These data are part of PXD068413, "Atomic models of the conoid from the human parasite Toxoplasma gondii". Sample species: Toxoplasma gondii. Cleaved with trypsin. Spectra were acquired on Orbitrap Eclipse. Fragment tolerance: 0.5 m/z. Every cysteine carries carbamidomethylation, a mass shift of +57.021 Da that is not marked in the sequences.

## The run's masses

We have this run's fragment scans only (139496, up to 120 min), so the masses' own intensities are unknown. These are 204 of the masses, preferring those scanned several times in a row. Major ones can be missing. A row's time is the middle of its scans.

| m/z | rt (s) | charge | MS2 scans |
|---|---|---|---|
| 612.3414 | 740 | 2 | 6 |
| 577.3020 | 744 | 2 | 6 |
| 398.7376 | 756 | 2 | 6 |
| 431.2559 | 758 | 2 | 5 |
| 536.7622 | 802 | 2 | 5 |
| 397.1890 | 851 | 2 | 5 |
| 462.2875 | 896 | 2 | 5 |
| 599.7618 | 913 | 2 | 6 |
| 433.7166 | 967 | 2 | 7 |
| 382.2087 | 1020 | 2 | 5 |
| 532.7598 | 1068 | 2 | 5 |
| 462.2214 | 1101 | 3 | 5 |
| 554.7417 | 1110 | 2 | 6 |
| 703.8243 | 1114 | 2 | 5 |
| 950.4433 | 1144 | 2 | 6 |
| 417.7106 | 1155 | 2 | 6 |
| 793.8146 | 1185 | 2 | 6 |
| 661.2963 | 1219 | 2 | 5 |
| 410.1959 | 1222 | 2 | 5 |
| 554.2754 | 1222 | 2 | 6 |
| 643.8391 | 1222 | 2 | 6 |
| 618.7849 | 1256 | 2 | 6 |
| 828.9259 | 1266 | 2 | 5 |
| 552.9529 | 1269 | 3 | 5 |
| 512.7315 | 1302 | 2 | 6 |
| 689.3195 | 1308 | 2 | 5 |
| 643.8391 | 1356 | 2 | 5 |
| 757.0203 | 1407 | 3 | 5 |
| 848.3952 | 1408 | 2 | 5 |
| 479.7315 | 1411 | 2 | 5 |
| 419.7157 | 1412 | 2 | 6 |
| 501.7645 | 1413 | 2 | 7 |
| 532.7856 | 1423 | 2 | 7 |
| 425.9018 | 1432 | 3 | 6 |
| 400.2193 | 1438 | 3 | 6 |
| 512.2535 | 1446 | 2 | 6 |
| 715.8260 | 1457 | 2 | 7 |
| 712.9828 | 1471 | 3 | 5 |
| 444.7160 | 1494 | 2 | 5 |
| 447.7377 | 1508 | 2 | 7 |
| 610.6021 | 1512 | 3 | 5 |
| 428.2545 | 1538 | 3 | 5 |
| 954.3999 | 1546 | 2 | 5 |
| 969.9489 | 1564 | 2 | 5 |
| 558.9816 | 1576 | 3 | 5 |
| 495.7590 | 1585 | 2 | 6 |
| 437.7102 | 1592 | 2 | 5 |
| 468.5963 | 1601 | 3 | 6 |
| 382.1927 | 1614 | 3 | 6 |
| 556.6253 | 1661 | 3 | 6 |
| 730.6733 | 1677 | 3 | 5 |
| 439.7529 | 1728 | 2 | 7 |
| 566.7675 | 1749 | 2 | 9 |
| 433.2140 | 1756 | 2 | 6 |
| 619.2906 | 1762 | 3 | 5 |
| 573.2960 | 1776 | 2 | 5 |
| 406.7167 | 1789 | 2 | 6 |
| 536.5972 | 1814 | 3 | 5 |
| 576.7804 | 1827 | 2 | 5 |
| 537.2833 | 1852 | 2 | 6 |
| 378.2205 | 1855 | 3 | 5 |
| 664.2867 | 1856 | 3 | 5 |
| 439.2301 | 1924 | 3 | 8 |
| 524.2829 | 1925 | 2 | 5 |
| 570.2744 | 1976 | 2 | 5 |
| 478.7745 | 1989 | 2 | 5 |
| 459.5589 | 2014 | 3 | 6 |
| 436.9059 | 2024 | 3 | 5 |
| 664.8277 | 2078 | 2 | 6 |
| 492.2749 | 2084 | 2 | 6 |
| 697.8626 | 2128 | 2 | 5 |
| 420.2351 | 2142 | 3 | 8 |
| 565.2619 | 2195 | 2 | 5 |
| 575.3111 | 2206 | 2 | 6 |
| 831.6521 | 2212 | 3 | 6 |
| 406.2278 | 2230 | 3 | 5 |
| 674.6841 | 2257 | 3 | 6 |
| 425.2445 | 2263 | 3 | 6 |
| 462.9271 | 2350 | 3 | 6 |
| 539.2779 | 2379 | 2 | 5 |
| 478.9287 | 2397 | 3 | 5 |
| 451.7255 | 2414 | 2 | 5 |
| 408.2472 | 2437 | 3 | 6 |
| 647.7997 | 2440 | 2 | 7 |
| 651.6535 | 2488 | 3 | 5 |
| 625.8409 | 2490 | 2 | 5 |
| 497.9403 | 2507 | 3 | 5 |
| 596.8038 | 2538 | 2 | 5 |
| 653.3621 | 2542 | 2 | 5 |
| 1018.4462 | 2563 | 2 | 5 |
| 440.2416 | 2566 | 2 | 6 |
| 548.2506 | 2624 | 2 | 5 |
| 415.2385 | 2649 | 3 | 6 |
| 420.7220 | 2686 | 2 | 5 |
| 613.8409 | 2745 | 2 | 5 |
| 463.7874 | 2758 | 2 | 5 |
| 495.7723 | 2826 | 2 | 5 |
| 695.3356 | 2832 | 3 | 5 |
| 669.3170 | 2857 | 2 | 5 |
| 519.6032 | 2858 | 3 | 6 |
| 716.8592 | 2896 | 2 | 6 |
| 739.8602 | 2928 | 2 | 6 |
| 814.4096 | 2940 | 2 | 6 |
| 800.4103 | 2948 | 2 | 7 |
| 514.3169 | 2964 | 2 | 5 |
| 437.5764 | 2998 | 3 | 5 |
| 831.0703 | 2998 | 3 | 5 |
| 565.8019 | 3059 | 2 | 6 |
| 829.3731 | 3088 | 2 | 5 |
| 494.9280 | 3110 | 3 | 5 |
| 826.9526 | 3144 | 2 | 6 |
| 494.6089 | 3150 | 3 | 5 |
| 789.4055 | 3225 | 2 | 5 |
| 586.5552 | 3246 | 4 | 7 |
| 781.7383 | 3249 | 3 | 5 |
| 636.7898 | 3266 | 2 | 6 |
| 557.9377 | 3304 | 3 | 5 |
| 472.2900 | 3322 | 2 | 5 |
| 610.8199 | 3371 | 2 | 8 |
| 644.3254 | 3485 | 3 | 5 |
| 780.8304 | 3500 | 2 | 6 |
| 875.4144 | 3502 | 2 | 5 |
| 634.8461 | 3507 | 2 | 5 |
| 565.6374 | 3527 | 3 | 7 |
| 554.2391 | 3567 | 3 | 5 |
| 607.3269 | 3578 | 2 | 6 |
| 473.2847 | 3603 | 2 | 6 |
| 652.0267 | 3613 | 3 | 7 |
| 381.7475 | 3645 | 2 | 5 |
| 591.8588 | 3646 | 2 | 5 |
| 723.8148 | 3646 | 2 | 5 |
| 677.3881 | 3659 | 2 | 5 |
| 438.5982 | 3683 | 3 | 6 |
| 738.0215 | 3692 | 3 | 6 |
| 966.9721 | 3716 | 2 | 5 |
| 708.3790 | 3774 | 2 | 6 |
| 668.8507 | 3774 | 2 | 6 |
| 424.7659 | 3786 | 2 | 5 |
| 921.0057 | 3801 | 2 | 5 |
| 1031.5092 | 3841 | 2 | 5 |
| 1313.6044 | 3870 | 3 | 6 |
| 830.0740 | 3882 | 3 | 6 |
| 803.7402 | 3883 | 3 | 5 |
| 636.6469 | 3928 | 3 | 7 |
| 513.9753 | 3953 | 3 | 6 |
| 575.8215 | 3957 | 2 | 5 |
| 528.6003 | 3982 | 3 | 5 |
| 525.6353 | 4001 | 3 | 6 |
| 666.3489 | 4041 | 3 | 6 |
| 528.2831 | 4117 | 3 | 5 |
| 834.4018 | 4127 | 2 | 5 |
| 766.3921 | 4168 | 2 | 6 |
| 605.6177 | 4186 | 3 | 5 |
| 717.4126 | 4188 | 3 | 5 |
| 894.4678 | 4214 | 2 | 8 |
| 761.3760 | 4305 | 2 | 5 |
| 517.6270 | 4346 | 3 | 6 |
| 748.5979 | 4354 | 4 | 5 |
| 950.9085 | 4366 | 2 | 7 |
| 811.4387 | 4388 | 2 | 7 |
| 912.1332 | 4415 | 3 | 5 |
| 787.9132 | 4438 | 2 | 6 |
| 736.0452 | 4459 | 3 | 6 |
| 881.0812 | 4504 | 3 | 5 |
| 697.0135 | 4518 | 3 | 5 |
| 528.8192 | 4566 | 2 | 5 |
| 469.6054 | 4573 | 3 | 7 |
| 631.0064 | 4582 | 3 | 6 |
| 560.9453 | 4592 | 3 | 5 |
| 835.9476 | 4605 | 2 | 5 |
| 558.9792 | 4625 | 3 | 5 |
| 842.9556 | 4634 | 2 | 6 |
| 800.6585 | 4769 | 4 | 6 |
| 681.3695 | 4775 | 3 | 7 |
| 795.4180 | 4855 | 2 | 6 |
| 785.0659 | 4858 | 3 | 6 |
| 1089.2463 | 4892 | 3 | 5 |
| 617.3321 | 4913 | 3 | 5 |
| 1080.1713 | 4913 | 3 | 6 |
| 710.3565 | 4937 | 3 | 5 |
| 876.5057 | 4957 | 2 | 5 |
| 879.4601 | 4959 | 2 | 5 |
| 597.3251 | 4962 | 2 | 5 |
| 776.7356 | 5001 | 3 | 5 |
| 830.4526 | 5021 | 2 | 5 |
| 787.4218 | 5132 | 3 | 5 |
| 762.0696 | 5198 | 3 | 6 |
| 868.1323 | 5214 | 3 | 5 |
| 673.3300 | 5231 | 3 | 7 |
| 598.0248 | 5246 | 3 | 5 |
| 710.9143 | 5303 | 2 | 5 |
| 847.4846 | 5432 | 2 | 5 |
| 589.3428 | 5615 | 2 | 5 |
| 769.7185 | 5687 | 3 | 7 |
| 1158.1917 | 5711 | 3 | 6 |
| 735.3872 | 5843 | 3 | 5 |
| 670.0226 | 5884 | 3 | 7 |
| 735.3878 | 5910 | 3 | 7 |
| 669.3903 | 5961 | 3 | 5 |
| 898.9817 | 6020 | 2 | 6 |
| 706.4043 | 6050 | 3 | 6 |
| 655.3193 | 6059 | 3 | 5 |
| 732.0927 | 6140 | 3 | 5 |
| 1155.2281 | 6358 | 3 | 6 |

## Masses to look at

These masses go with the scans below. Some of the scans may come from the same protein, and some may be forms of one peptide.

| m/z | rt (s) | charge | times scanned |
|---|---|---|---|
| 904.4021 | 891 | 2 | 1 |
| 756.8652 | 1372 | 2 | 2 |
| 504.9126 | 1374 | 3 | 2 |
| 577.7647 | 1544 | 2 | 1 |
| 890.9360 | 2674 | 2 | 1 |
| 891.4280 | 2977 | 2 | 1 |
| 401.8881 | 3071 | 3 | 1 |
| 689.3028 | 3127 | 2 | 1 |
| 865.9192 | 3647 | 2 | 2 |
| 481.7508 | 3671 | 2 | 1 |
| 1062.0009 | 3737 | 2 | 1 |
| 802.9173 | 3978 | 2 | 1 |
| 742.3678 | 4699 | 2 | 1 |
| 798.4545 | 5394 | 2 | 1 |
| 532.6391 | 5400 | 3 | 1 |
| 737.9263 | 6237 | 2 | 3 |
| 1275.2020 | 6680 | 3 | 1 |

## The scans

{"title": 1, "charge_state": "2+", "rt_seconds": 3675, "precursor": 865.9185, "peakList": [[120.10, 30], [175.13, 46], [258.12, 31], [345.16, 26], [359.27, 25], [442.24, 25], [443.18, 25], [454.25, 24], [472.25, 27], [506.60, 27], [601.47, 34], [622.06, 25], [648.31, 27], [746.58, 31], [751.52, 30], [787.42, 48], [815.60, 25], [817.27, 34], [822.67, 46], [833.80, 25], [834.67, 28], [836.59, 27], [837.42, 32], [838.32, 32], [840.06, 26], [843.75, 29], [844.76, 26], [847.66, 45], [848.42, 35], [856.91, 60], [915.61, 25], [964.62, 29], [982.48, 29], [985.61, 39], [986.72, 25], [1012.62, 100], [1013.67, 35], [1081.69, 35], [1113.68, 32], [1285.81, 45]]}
Peak labels: no ion series assigned
Sequence: unidentified

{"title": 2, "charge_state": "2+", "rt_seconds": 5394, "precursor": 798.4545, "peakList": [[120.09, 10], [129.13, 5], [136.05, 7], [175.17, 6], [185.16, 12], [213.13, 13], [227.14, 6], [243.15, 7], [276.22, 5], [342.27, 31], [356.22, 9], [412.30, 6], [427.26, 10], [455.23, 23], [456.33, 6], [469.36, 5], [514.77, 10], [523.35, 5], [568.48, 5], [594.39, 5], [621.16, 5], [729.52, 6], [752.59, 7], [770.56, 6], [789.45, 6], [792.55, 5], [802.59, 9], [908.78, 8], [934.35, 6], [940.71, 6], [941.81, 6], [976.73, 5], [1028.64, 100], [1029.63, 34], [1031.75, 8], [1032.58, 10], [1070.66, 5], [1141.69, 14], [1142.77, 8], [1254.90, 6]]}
Peak labels: 175.17: y1 | 185.16: a2 | 213.13: b2 | 342.27: b3 | 427.26: a4 | 455.23: b4 | 456.33: b4 iso1 | 514.77: y10++ | 568.48: b5 | 789.45: prec-H2O++ | 802.59: y8 | 1028.64: y10 | 1029.63: y10 iso1 | 1141.69: y11 | 1142.77: y11 iso1 | 1254.90: y12
Sequence: LVELLPEGLAGELSR (0.90)

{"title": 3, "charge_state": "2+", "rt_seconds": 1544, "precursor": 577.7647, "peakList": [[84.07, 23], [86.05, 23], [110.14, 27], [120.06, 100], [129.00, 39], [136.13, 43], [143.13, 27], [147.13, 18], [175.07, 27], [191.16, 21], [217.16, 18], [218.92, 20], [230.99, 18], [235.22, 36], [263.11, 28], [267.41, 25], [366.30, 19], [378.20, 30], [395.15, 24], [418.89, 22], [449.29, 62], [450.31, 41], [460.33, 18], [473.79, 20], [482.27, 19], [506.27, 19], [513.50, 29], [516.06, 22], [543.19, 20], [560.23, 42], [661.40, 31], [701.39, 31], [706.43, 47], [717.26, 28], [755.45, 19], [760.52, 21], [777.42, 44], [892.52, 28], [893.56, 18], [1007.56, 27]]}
Peak labels: 175.07: y1 | 235.22: a2 | 263.11: b2 | 378.20: b3 | 449.29: b4 | 450.31: y3 | 560.23: b5-NH3 | 706.43: y5 | 760.52: y6-NH3 | 777.42: y6 | 892.52: y7 | 893.56: y7 iso1 | 1007.56: y8
Sequence: FDDAQQFQR (0.99)

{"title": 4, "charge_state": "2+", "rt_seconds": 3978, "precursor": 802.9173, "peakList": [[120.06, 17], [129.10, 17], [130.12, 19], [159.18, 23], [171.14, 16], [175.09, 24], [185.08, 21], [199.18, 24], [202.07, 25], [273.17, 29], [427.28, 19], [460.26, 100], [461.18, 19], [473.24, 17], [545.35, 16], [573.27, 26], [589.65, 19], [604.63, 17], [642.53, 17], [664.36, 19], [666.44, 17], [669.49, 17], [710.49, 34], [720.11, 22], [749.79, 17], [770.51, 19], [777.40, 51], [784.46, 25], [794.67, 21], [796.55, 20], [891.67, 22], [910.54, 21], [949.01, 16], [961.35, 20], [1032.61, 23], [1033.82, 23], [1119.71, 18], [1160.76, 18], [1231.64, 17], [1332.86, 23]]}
Peak labels: 120.06: imm(F) | 129.10: y1-H2O | 130.12: y1-NH3 | 185.08: b2-NH3 | 202.07: b2 | 273.17: b3 | 427.28: b5-H2O | 460.26: y4 | 461.18: y4 iso1 | 545.35: a6 | 573.27: b6 or y5 | 777.40: y7 | 1032.61: y10 | 1160.76: y11 | 1231.64: y12 | 1332.86: y13
Sequence: NSATAQAALGFLPSEK (0.99)

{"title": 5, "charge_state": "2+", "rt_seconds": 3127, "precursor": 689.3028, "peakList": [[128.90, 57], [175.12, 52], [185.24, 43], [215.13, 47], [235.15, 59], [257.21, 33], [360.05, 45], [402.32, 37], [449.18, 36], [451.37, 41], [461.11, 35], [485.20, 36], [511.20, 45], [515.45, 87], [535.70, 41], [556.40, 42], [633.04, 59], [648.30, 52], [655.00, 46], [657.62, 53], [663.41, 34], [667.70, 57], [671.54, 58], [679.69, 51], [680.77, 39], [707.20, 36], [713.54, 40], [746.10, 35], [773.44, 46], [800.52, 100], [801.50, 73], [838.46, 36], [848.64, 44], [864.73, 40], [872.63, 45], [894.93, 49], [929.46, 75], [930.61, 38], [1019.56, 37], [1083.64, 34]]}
Peak labels: 175.12: y1 | 215.13: b2 | 449.18: b4 | 451.37: y3 | 713.54: y5 | 800.52: y6 | 929.46: y7 | 930.61: y7 iso1
Sequence: VDSM(ox)ESFDLYR (0.90)

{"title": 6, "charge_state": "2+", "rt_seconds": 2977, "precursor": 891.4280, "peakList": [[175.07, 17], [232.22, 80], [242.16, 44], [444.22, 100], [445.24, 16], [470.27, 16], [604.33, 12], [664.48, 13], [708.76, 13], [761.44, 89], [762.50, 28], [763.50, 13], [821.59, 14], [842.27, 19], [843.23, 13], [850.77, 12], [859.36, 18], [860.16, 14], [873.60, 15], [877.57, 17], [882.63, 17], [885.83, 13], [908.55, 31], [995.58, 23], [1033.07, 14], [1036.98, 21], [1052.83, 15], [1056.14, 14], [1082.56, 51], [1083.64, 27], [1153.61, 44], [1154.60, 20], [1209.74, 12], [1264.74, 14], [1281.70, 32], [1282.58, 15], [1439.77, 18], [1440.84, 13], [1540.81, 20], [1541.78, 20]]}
Peak labels: 175.07: y1 | 232.22: y2 | 242.16: b2 | 444.22: y4 | 445.24: y4 iso1 | 664.48: y6 | 761.44: y7 | 762.50: y7 iso1 | 882.63: prec-H2O++ | 908.55: y8 | 995.58: y9 | 1082.56: y10 | 1083.64: y10 iso1 | 1153.61: y11 | 1154.60: y11 iso1 | 1281.70: y12 | 1282.58: y12 iso1 | 1439.77: y14 | 1440.84: y14 iso1 | 1540.81: y15 | 1541.78: y15 iso1
Sequence: IQTSAQASSFPGYPN(deam)GR (0.99)

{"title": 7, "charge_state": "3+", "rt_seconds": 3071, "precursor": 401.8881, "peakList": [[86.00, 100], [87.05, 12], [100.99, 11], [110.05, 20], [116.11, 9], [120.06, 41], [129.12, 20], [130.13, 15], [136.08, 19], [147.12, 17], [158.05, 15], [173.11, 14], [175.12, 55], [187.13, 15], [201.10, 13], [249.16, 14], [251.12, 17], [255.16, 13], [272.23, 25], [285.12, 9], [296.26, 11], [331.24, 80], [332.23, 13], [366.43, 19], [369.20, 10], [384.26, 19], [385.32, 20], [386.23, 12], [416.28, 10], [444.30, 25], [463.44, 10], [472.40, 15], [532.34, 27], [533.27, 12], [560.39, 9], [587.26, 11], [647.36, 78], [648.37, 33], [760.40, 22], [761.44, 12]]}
Peak labels: 86.00: imm(L/I) | 136.08: imm(Y) | 175.12: y1 | 251.12: a2 | 331.24: y3 | 385.32: y7++ | 444.30: y4 | 463.44: y8++ | 532.34: b4 | 533.27: b4 iso1 | 647.36: b5 | 648.37: b5 iso1 | 760.40: b6 | 761.44: b6 iso1
Sequence: DYRPDLLGVR (0.99)

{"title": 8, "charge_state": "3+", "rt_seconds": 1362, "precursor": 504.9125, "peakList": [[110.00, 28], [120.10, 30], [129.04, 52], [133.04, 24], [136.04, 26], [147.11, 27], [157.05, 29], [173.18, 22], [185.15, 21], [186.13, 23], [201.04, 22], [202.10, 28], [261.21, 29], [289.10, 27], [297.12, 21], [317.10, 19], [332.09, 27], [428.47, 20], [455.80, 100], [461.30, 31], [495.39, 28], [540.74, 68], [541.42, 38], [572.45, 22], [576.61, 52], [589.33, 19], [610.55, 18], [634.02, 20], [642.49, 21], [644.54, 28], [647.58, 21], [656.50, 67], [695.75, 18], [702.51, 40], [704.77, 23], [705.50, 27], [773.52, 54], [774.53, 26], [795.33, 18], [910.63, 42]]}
Peak labels: 110.00: imm(H) | 129.04: y1-H2O | 147.11: y1 | 185.15: b2-NH3 | 186.13: y2-H2O | 202.10: b2 | 261.21: y3 | 332.09: y4 | 455.80: y9++ | 461.30: y5 | 540.74: y11++ | 576.61: y12++ | 589.33: y6 | 656.50: y13++ | 702.51: y7 | 773.52: y8 | 774.53: y8 iso1 | 910.63: y9
Sequence: SNCAGLHALQEAGGK (0.99)

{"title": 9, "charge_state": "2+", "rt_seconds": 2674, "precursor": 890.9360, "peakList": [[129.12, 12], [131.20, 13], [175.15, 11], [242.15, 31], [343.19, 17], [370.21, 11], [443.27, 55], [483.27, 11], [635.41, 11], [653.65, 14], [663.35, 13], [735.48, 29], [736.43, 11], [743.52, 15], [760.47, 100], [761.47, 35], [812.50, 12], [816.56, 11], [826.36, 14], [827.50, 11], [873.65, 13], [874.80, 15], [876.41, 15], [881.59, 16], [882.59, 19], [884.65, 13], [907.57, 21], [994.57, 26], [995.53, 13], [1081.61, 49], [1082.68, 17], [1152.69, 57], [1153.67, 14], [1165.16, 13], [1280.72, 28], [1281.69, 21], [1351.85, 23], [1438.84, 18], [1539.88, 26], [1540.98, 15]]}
Peak labels: 175.15: y1 | 242.15: b2 | 343.19: b3 | 443.27: y4 | 483.27: b5-H2O | 663.35: y6 | 743.52: y7-NH3 | 760.47: y7 | 761.47: y7 iso1 | 907.57: y8 | 994.57: y9 | 995.53: y9 iso1 | 1081.61: y10 | 1082.68: y10 iso1 | 1152.69: y11 | 1153.67: y11 iso1 | 1280.72: y12 | 1281.69: y12 iso1 | 1351.85: y13 | 1438.84: y14 | 1539.88: y15 | 1540.98: y15 iso1
Sequence: IQTSAQASSFPGYPNGR (0.99)

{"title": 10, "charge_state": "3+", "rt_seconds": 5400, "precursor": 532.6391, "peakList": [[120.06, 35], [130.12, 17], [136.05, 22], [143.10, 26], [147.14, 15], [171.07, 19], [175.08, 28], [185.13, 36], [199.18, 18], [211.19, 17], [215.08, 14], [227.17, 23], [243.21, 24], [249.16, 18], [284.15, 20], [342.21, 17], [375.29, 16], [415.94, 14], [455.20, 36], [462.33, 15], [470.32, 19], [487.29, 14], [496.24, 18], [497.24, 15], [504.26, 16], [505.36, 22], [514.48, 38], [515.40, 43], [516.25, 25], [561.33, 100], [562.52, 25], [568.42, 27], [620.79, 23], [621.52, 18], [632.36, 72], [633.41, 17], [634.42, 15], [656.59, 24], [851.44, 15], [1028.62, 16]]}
The same neutral mass as scan 2, in a different charge state and at about the same time. Shared peaks include scan 2's b3, b4, b5, y1, y10 and y10++.
Peak labels: 175.08: y1 | 185.13: a2 | 342.21: b3 | 375.29: y3 | 455.20: b4 | 487.29: y4-NH3 | 504.26: y4 | 514.48: y10++ | 561.33: y5 | 562.52: y5 iso1 | 568.42: b5 | 632.36: y6 | 633.41: y6 iso1 | 851.44: b8 | 1028.62: y10
Sequence: LVELLPEGLAGELSR (0.99)

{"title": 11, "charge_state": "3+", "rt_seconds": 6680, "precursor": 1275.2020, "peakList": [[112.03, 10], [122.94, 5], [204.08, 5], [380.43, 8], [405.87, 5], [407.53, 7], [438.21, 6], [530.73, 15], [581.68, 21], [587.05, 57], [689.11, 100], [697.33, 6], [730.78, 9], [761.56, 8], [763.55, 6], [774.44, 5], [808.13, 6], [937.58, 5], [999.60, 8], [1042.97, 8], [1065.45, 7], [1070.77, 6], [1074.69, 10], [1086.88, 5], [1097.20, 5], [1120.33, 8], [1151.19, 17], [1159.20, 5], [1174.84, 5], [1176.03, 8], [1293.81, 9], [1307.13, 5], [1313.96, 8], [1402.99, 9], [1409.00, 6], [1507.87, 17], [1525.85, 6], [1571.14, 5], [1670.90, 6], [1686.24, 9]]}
Peak labels: no ion series assigned
Sequence: unassigned

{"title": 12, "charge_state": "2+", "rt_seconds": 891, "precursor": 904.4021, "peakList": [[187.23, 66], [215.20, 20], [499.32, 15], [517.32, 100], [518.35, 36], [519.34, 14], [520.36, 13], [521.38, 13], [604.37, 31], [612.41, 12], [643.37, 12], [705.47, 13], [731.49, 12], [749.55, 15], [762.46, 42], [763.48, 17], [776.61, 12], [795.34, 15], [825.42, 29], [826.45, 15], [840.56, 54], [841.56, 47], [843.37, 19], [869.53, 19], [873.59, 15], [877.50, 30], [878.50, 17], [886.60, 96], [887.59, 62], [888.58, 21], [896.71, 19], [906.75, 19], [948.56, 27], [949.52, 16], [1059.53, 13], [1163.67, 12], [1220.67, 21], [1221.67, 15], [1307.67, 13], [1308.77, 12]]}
Peak labels: 187.23: a2 | 215.20: b2 | 499.32: y5-H2O | 517.32: y5 | 518.35: y5 iso1 | 604.37: y6 | 705.47: y7 | 762.46: y8 | 763.48: y8 iso1 | 843.37: b9-NH3 | 877.50: y9 | 878.50: y9 iso1 | 948.56: y10 | 949.52: y10 iso1 | 1059.53: y11-NH3 | 1163.67: y12 | 1220.67: y13 | 1221.67: y13 iso1 | 1307.67: y14 | 1308.77: y14 iso1
Sequence: TIGDNSGSQADGTSPGSEK (0.99)

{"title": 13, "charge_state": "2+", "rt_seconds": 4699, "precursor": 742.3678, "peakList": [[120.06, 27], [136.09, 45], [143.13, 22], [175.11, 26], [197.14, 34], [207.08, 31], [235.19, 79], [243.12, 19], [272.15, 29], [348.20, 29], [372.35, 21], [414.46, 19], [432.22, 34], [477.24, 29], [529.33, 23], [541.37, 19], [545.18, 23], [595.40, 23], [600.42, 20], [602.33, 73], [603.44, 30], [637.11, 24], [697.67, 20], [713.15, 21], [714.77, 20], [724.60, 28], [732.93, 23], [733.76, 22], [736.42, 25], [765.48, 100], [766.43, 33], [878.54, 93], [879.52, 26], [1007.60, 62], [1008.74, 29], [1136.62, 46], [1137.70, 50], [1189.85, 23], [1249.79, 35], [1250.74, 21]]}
Peak labels: 175.11: y1 | 207.08: a2 | 235.19: b2 | 272.15: y2 | 348.20: b3 | 432.22: y3 | 477.24: b4 | 602.33: y5 | 603.44: y5 iso1 | 765.48: y6 | 766.43: y6 iso1 | 878.54: y7 | 879.52: y7 iso1 | 1007.60: y8 | 1008.74: y8 iso1 | 1136.62: y9 | 1249.79: y10 | 1250.74: y10 iso1
Sequence: YALEELYGLCPR (0.99)

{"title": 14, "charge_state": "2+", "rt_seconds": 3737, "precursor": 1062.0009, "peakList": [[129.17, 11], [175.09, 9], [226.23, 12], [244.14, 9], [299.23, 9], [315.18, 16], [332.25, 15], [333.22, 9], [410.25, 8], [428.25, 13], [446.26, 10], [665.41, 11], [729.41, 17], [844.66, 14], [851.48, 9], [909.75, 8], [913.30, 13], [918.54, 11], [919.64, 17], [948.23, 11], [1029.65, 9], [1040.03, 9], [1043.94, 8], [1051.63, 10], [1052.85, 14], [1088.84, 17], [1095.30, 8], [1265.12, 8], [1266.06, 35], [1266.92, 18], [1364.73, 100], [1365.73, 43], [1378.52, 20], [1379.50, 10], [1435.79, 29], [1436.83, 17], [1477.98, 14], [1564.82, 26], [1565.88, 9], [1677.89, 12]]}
Peak labels: 175.09: b2 or y1 | 244.14: b3-H2O | 315.18: b4-H2O | 333.22: b4 | 428.25: b5-H2O | 446.26: b5 | 665.41: y6 | 851.48: y8 | 1051.63: y10 | 1364.73: y13 | 1365.73: y13 iso1 | 1435.79: y14 | 1436.83: y14 iso1 | 1564.82: y15 | 1565.88: y15 iso1 | 1677.89: y16
Sequence: SSSALLEAPSEAESVSACATR (0.90)

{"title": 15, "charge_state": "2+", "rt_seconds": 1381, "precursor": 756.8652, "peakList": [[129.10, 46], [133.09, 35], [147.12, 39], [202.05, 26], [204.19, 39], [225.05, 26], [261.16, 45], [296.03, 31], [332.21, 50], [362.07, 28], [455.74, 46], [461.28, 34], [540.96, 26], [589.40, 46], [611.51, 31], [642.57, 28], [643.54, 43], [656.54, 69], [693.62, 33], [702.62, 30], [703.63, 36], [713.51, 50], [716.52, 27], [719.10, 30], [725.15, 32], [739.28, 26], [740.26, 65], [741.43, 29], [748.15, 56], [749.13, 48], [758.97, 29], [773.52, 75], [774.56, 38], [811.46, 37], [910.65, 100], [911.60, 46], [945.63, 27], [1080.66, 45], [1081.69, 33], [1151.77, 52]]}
Same neutral mass as scan 8, in a different charge state and at about the same time. Shared peaks include that scan's y5, y6, y7, y8, y9, y9++, y11++ and y13++.
Peak labels: 129.10: y1-H2O | 147.12: y1 | 202.05: b2 | 204.19: y2 | 261.16: y3 | 332.21: y4 | 362.07: b3 | 455.74: y9++ | 461.28: y5 | 540.96: y11++ | 589.40: y6 | 656.54: y13++ | 702.62: y7 | 713.51: y14++ | 740.26: b7 | 741.43: b7 iso1 | 748.15: prec-H2O++ | 773.52: y8 | 774.56: y8 iso1 | 811.46: b8 | 910.65: y9 | 911.60: y9 iso1 | 1080.66: y11 | 1081.69: y11 iso1 | 1151.77: y12
Sequence: SNCAGLHALQEAGGK (0.99)

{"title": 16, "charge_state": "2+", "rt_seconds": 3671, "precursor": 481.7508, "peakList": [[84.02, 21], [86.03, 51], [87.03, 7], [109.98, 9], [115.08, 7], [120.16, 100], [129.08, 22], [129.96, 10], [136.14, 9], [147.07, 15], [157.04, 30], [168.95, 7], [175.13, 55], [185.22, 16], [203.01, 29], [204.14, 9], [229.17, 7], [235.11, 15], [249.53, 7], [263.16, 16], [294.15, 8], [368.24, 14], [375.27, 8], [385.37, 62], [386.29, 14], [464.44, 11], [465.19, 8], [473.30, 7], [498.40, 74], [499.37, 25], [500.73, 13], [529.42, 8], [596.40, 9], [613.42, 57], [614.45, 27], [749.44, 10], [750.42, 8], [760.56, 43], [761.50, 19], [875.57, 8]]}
Peak labels: 86.03: imm(L/I) | 120.16: imm(F) | 157.04: y1-H2O | 175.13: y1 or a2 | 185.22: b2-H2O | 203.01: b2 | 249.53: y4++ | 368.24: y3-NH3 | 385.37: y3 | 386.29: y3 iso1 | 498.40: y4 | 499.37: y4 iso1 | 596.40: y5-NH3 | 613.42: y5 | 614.45: y5 iso1 | 760.56: y6 | 761.50: y6 iso1 | 875.57: y7
Sequence: SDFDLPLR (0.99)

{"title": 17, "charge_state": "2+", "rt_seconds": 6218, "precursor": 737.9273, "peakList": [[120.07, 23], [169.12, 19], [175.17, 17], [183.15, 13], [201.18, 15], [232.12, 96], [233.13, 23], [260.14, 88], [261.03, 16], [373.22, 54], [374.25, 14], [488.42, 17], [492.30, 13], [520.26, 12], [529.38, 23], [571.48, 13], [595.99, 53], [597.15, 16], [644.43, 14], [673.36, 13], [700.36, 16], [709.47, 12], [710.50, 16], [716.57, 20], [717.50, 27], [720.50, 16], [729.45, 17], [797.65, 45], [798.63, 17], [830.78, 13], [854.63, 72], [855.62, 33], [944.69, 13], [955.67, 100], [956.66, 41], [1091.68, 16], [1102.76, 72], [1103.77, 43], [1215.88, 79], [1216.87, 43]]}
Peak labels: 120.07: imm(F) | 175.17: y1 | 232.12: a2 | 260.14: b2 | 373.22: b3 | 374.25: b3 iso1 | 488.42: y4 | 492.30: a4 | 520.26: b4 | 797.65: y7 | 798.63: y7 iso1 | 854.63: y8 | 855.62: y8 iso1 | 955.67: y9 | 956.66: y9 iso1 | 1102.76: y10 | 1103.77: y10 iso1 | 1215.88: y11 | 1216.87: y11 iso1
Sequence: CVLFTGPLVSLLR (0.99)

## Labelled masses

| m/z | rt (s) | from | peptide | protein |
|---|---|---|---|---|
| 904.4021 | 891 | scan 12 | TIGDNSGSQADGTSPGSEK | Oligomerization domain protein (A0A125YRY1) |
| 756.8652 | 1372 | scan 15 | SNCAGLHALQEAGGK | KH domain protein (S8GMW2) |
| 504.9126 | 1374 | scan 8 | SNCAGLHALQEAGGK | KH domain protein (S8GMW2) |
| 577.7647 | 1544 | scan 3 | FDDAQQFQR | Small ribosomal subunit protein mS29 (A0A7J6JWV4) |
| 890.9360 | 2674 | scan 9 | IQTSAQASSFPGYPNGR | KH domain protein (S8GMW2) |
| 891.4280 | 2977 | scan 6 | IQTSAQASSFPGYPN(deam)GR | KH domain protein (S8GMW2) |
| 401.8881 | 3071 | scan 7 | DYRPDLLGVR | Small ribosomal subunit protein mS29 (A0A7J6JWV4) |
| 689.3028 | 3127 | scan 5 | VDSM(ox)ESFDLYR | Oligomerization domain protein (A0A125YRY1) |
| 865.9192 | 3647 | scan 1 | not assigned | - |
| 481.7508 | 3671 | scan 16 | SDFDLPLR | Small ribosomal subunit protein mS29 (A0A7J6JWV4) |
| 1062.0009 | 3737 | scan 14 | SSSALLEAPSEAESVSACATR | Thrombospondin type 1 domain-containing protein (S8GKK0) |
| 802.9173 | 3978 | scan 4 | NSATAQAALGFLPSEK | Thrombospondin type 1 domain-containing protein (S8GKK0) |
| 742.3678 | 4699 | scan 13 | YALEELYGLCPR | Oligomerization domain protein (A0A125YRY1) |
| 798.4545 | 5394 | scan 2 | LVELLPEGLAGELSR | Small ribosomal subunit protein mS29 (A0A7J6JWV4) |
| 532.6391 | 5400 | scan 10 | LVELLPEGLAGELSR | Small ribosomal subunit protein mS29 (A0A7J6JWV4) |
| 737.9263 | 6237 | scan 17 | CVLFTGPLVSLLR | KH domain protein (S8GMW2) |
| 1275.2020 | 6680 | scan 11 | not assigned | - |

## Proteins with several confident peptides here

- Scans 2, 3, 7, 10 and 16: 4 peptides of Small ribosomal subunit protein mS29 (TGRH88_049610, A0A7J6JWV4). These scans cover residues 141-148, 342-356, 725-733 and 749-758 of its 816 residues.
- Scans 4 and 14: 2 peptides of Thrombospondin type 1 domain-containing protein (TGME49_209060, S8GKK0). These scans cover residues 68-88 and 717-732 of its 876 residues.
- Scans 5, 12 and 13: 3 peptides of Oligomerization domain protein (TGME49_240520, A0A125YRY1). These scans cover residues 252-270, 351-362 and 371-381 of its 399 residues.
- Scans 6, 8, 9, 15 and 17: 3 peptides of KH domain protein (TGME49_280370, S8GMW2). These scans cover residues 483-512 and 552-566 of its 665 residues.